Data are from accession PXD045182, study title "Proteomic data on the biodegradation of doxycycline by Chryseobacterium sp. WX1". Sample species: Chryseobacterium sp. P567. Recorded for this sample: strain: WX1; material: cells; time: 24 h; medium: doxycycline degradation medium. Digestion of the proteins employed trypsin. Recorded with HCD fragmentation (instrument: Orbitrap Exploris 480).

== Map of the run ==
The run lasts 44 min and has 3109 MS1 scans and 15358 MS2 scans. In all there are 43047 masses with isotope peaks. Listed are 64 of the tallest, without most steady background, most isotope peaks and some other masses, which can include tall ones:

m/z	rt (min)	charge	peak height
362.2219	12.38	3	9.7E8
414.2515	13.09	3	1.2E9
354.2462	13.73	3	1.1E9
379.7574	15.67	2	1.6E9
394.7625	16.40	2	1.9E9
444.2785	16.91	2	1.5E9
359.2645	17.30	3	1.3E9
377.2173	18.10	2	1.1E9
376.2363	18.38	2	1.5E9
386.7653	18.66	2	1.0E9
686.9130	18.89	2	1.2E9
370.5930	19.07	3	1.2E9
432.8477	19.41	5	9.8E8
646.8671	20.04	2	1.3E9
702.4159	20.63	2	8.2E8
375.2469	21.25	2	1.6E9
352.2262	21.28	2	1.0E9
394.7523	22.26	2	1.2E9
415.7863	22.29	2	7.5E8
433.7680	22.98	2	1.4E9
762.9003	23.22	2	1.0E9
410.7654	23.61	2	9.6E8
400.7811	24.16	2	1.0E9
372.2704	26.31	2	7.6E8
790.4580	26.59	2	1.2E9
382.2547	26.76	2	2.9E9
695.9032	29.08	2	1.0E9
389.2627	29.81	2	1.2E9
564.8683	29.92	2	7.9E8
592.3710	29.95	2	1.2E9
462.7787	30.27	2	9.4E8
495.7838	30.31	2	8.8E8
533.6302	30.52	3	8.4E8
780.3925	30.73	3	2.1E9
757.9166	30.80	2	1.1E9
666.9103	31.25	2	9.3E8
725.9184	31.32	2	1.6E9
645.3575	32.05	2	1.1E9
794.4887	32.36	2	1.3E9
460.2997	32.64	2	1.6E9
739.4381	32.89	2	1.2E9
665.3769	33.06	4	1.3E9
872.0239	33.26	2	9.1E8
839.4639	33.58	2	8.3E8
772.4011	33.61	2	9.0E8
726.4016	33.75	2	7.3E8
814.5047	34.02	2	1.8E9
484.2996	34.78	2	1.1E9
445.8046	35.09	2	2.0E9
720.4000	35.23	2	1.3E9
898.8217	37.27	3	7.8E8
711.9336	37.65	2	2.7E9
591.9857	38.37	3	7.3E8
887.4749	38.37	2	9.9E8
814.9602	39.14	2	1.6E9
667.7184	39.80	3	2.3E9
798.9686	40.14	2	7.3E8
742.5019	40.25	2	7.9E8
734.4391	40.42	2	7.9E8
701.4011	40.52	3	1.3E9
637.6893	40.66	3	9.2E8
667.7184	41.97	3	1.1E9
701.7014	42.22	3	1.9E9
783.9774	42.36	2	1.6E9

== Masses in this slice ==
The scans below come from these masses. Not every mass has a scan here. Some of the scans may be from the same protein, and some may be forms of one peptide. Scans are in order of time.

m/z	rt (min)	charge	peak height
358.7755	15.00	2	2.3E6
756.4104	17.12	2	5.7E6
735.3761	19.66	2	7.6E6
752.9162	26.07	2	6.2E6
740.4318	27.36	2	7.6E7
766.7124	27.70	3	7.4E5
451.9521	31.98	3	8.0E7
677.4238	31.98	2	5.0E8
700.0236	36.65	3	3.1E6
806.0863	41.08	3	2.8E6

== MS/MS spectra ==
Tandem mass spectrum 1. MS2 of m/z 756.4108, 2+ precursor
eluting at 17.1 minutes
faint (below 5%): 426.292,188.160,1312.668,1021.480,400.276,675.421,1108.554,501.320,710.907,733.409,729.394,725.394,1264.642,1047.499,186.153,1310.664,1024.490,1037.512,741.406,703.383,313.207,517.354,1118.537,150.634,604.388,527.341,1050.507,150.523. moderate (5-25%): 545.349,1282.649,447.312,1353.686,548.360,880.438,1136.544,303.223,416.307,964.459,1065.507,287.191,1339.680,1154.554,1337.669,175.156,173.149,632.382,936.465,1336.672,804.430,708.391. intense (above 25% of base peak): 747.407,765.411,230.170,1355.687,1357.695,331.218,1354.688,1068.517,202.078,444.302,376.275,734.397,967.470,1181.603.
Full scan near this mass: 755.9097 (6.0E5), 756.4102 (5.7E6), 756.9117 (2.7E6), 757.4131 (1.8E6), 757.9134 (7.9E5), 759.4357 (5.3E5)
Plausible peptides:
1. [TMT6plex]-TITSDGC[Carbamidomethyl]TAK[TMT6plex] - confident, 99%
From: Lipocalin-like domain-containing protein (EU348_03640, A0A411DIX6, Chryseobacterium indologenes)
Fragment assignments: 230.17: cleaved tag; 303.22: a1; 331.22: b1; 376.28: y1; 416.31: a2; 426.29: b2-H2O; 444.30: b2; 447.31: y2; 517.35: a3; 527.34: b3-H2O; 545.35: b3; 548.36: y3; 604.39: a4; 632.38: b4; 708.39: y4; 729.39: b5-H2O; 747.41: b5; 765.41: y5; 804.43: b6; 880.44: y6; 936.47: a7; 964.46: b7; 967.47: y7; 1037.51: a8; 1047.50: b8-H2O; 1050.51: y8-H2O; 1065.51: b8; 1068.52: y8; 1108.55: a9; 1118.54: b9-H2O; 1136.54: b9; 1181.60: y9

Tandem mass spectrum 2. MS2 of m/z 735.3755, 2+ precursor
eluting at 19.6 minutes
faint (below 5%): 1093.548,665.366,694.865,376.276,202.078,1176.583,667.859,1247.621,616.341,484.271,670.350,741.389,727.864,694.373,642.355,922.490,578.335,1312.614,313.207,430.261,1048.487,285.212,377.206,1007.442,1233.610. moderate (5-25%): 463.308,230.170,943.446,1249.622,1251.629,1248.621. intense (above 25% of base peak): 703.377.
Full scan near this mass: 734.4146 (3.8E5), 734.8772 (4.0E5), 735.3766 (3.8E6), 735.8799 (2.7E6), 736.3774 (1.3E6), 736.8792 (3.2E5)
Plausible peptides:
1. [TMT6plex]-M[Oxidation]GNWASDSK[TMT6plex] - confident, 99%
From: Isocitrate dehydrogenase [NADP] (AOB46_01205, A0A0N0IXX7, Chryseobacterium indologenes)
Fragment assignments: 230.17: cleaved tag; 376.28: y1; 377.21: b1; 463.31: y2; 484.27: b3-CH4SO; 578.34: y3; 665.37: y4; 670.35: b4-CH4SO; 703.38: p-CH4SO++; 741.39: b5-CH4SO; 922.49: y6; 943.45: b7-CH4SO; 1007.44: b7; 1093.55: y8

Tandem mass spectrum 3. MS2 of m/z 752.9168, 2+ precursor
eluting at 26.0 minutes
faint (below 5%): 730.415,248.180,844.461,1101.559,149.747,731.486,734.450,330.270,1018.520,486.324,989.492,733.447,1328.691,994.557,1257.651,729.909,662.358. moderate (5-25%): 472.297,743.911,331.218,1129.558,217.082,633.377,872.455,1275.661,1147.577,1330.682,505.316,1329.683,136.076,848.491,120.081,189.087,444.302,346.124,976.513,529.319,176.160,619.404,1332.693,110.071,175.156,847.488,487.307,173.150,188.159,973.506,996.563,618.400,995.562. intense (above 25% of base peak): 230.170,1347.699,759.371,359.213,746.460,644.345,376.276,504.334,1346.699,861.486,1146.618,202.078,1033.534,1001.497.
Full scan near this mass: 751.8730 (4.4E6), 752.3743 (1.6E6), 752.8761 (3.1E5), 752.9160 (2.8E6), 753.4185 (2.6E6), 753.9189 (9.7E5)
Plausible peptides:
1. [TMT6plex]-ELGDDLEQK[TMT6plex] - confident, 99%
From: 6-carboxy-5,6,7,8-tetrahydropterin synthase (EU348_05660, A0A411DK12, Chryseobacterium indologenes)
Fragment assignments: 230.17: cleaved tag; 331.22: a1; 359.21: b1; 376.28: y1; 444.30: a2; 472.30: b2; 486.32: y2-H2O; 487.31: y2-NH3; 504.33: y2; 529.32: b3; 633.38: y3; 644.35: b4; 743.91: p-H2O++; 746.46: y4; 759.37: b5; 844.46: y5-NH3; 861.49: y5; 872.46: b6; 973.51: a7; 976.51: y6; 1001.50: b7; 1033.53: y7; 1101.56: a8; 1129.56: b8; 1146.62: y8

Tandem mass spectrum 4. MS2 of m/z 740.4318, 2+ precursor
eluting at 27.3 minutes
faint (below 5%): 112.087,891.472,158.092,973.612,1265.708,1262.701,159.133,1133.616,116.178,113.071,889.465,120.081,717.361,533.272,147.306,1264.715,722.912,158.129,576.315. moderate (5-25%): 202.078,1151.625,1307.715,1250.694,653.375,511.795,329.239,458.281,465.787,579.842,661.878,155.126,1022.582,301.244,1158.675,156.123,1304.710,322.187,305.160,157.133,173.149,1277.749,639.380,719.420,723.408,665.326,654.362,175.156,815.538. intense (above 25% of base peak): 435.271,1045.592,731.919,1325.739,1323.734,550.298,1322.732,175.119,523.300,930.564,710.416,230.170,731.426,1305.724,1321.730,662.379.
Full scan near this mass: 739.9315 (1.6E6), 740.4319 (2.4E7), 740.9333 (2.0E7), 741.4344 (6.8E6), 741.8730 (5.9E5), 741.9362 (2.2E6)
Plausible peptides:
1. [TMT6plex]-VEK[TMT6plex]DDIFR - confident, 99%
From: Isocitrate dehydrogenase [NADP] (AOB46_01205, A0A0N0IXX7, Chryseobacterium indologenes)
Fragment assignments: 112.09: immonium R-NH3; 120.08: immonium F; 158.09: y1-NH3; 175.12: y1; 230.17: cleaved tag; 301.24: a1; 305.16: y2-NH3; 322.19: y2; 329.24: b1; 435.27: y3; 458.28: b2; 465.79: b4++; 511.80: y6++; 523.30: b5++; 533.27: y4-NH3; 550.30: y4; 576.32: y7++; 579.84: b6++; 653.38: b7++; 665.33: y5; 717.36: EK[TMT6plex]DD internal; 731.43: p-H2O++; 731.92: p-NH3++; 815.54: b3; 930.56: b4; 1022.58: y6; 1045.59: b5; 1133.62: y7-H2O; 1151.63: y7; 1158.68: b6

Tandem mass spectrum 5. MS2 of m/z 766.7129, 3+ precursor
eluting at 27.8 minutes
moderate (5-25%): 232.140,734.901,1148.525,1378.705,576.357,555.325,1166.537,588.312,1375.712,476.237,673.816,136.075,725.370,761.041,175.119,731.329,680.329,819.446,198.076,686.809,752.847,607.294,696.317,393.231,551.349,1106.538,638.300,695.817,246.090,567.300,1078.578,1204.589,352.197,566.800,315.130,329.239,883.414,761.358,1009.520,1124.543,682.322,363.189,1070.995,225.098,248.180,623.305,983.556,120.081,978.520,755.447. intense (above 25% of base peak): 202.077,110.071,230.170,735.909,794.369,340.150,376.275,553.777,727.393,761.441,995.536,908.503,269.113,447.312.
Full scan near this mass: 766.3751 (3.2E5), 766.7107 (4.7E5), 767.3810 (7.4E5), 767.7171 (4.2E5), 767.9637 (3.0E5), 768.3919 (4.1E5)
Plausible peptides:
1. [TMT6plex]-MN[Deamidated]FGNPSSTHSFGQEAK[TMT6plex] - confident, 98%
From: cysteine desulfurase (EG352_20990, A0A5R9PNM5, Chryseobacterium indologenes)
Fragment assignments: 110.07: immonium H; 120.08: immonium F; 230.17: cleaved tag; 315.13: GQE internal; 376.28: y1; 447.31: y2; 476.24: b2; 566.80: y8++; 567.30: y8++ 13C; 576.36: y3; 623.31: b3; 680.33: b4; 686.81: b11-H2O++; 695.82: b11++; 696.32: b11++ 13C; 761.04: p-NH3+++; 761.44: y5; 794.37: b5; 908.50: y6; 995.54: y7; 1148.53: b9-H2O; 1166.54: b9

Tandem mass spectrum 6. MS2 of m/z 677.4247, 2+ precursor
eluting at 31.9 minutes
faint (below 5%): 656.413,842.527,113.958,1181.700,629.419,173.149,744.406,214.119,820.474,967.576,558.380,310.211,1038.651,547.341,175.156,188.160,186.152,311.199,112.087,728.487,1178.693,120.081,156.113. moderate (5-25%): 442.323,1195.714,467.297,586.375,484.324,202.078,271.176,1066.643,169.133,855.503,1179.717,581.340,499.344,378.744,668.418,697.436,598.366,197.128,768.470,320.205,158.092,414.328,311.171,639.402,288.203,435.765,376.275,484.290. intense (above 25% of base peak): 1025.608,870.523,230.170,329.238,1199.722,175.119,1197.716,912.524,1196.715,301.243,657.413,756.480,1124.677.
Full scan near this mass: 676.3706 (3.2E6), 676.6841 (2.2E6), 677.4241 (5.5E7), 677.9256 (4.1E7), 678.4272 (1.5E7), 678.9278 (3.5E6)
Plausible peptides:
1. [TMT6plex]-VLGSAVNPVLR - confident, 99%
From: Isocitrate dehydrogenase [NADP] (AOB46_01205, A0A0N0IXX7, Chryseobacterium indologenes)
Fragment assignments: 112.09: immonium R-NH3; 158.09: y1-NH3; 169.13: PV-CO internal; 175.12: y1; 197.13: PV internal; 214.12: VN internal; 230.17: cleaved tag; 271.18: y2-NH3; 288.20: y2; 301.24: a1; 310.21: PVL internal; 311.17: VNP internal; 329.24: b1; 414.33: a2; 442.32: b2; 467.30: y4-NH3; 484.32: y4; 499.34: b3; 558.38: a4; 581.34: y5-NH3; 586.38: b4; 598.37: y5; 629.42: a5; 639.40: b5-H2O; 657.41: b5; 668.42: p-H2O++; 697.44: y6; 728.49: a6; 756.48: b6; 768.47: y7; 842.53: a7; 855.50: y8; 870.52: b7; 912.52: y9; 967.58: b8; 1025.61: y10; 1038.65: a9; 1066.64: b9; 1179.72: b10

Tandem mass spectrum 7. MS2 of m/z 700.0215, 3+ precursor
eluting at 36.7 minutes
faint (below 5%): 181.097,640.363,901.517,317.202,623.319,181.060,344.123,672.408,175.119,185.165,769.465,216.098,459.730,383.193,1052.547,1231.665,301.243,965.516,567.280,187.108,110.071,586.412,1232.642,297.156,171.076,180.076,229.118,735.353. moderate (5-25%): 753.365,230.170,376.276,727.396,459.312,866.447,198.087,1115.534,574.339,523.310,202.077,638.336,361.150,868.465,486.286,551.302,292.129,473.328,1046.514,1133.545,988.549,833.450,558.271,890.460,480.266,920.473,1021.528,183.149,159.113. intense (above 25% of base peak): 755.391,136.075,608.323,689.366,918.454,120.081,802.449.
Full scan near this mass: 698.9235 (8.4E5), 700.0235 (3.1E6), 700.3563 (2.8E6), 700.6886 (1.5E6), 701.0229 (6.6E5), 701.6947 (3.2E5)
Plausible peptides:
1. [TMT6plex]-SYAGFYQSVIDDM[Oxidation]K[TMT6plex] - confident, 99%
From: Isocitrate dehydrogenase [NADP] (AOB46_01205, A0A0N0IXX7, Chryseobacterium indologenes)
Fragment assignments: 120.08: immonium F; 136.08: immonium Y; 159.11: SV-CO internal; 187.11: SV internal; 198.09: QS-H2O internal; 216.10: QS internal; 229.12: ID internal; 230.17: cleaved tag; 292.13: YQ internal; 317.20: b1; 376.28: y1; 459.31: y2-CH4SO; 480.27: b2; 523.31: y2; 551.30: b3; 574.34: y3-CH4SO; 608.32: b4; 638.34: y3; 689.37: y4-CH4SO; 727.40: a5; 735.35: y4-H2O; 753.37: y4; 755.39: b5; 802.45: y5-CH4SO; 866.45: y5; 890.46: a6; 901.52: y6-CH4SO; 918.45: b6; 965.52: y6; 988.55: y7-CH4SO; 1046.51: b7; 1052.55: y7; 1115.53: b8-H2O; 1133.55: b8

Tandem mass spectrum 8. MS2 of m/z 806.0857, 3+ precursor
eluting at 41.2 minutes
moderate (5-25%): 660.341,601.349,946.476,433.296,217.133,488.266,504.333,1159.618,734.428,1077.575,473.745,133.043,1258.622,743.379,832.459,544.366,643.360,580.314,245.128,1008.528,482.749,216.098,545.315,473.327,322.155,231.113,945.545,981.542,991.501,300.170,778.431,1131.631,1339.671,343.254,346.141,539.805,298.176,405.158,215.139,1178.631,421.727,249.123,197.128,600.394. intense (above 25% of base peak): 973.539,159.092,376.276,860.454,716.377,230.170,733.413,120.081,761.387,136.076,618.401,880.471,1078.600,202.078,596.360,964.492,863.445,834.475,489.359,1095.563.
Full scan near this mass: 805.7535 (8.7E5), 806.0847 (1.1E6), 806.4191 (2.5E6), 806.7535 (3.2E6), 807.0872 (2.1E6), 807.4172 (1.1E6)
Plausible peptides:
1. [TMT6plex]-GSNIDFTLTC[Carbamidomethyl]PFTN[Deamidated]ELK[TMT6plex] - confident, 99%
From: Riboflavin synthase (EG352_12815, A0A1Z3W549, Chryseobacterium indologenes)
Fragment assignments: 120.08: immonium F; 133.04: immonium C(cam); 230.17: cleaved tag; 376.28: y1; 405.16: C[Carbamidomethyl]PF internal; 488.27: b3; 489.36: y2; 539.81: y7++; 600.39: y3-H2O; 601.35: b4; 618.40: y3; 716.38: b5; 834.48: y5; 863.45: b6; 946.48: b7-H2O; 964.49: b7; 981.54: y6; 1077.58: b8; 1078.60: y7; 1178.63: b9; 1339.67: y9

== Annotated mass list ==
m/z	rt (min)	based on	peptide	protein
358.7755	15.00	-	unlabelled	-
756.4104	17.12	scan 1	[TMT6plex]-TITSDGC[Carbamidomethyl]TAK[TMT6plex]	Lipocalin-like domain-containing protein (A0A411DIX6)
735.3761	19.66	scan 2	[TMT6plex]-M[Oxidation]GNWASDSK[TMT6plex]	Isocitrate dehydrogenase [NADP] (A0A0N0IXX7)
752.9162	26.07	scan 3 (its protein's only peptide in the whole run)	[TMT6plex]-ELGDDLEQK[TMT6plex]	6-carboxy-5,6,7,8-tetrahydropterin synthase (A0A411DK12) (rests on one peptide)
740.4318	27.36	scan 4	[TMT6plex]-VEK[TMT6plex]DDIFR	Isocitrate dehydrogenase [NADP] (A0A0N0IXX7)
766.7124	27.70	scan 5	[TMT6plex]-MN[Deamidated]FGNPSSTHSFGQEAK[TMT6plex]	cysteine desulfurase (A0A5R9PNM5)
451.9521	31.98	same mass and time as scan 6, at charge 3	[TMT6plex]-VLGSAVNPVLR	Isocitrate dehydrogenase [NADP] (A0A0N0IXX7)
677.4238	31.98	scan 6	[TMT6plex]-VLGSAVNPVLR	Isocitrate dehydrogenase [NADP] (A0A0N0IXX7)
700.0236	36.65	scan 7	[TMT6plex]-SYAGFYQSVIDDM[Oxidation]K[TMT6plex]	Isocitrate dehydrogenase [NADP] (A0A0N0IXX7)
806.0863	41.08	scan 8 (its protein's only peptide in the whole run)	[TMT6plex]-GSNIDFTLTC[Carbamidomethyl]PFTN[Deamidated]ELK[TMT6plex]	Riboflavin synthase (A0A1Z3W549) (rests on one peptide)

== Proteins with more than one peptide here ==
- Scans 2, 4, 6 and 7: 4 peptides of Isocitrate dehydrogenase [NADP] (AOB46_01205, A0A0N0IXX7, Chryseobacterium indologenes). These scans cover residues 130-140, 163-171, 380-393 and 449-456 of its 739 residues.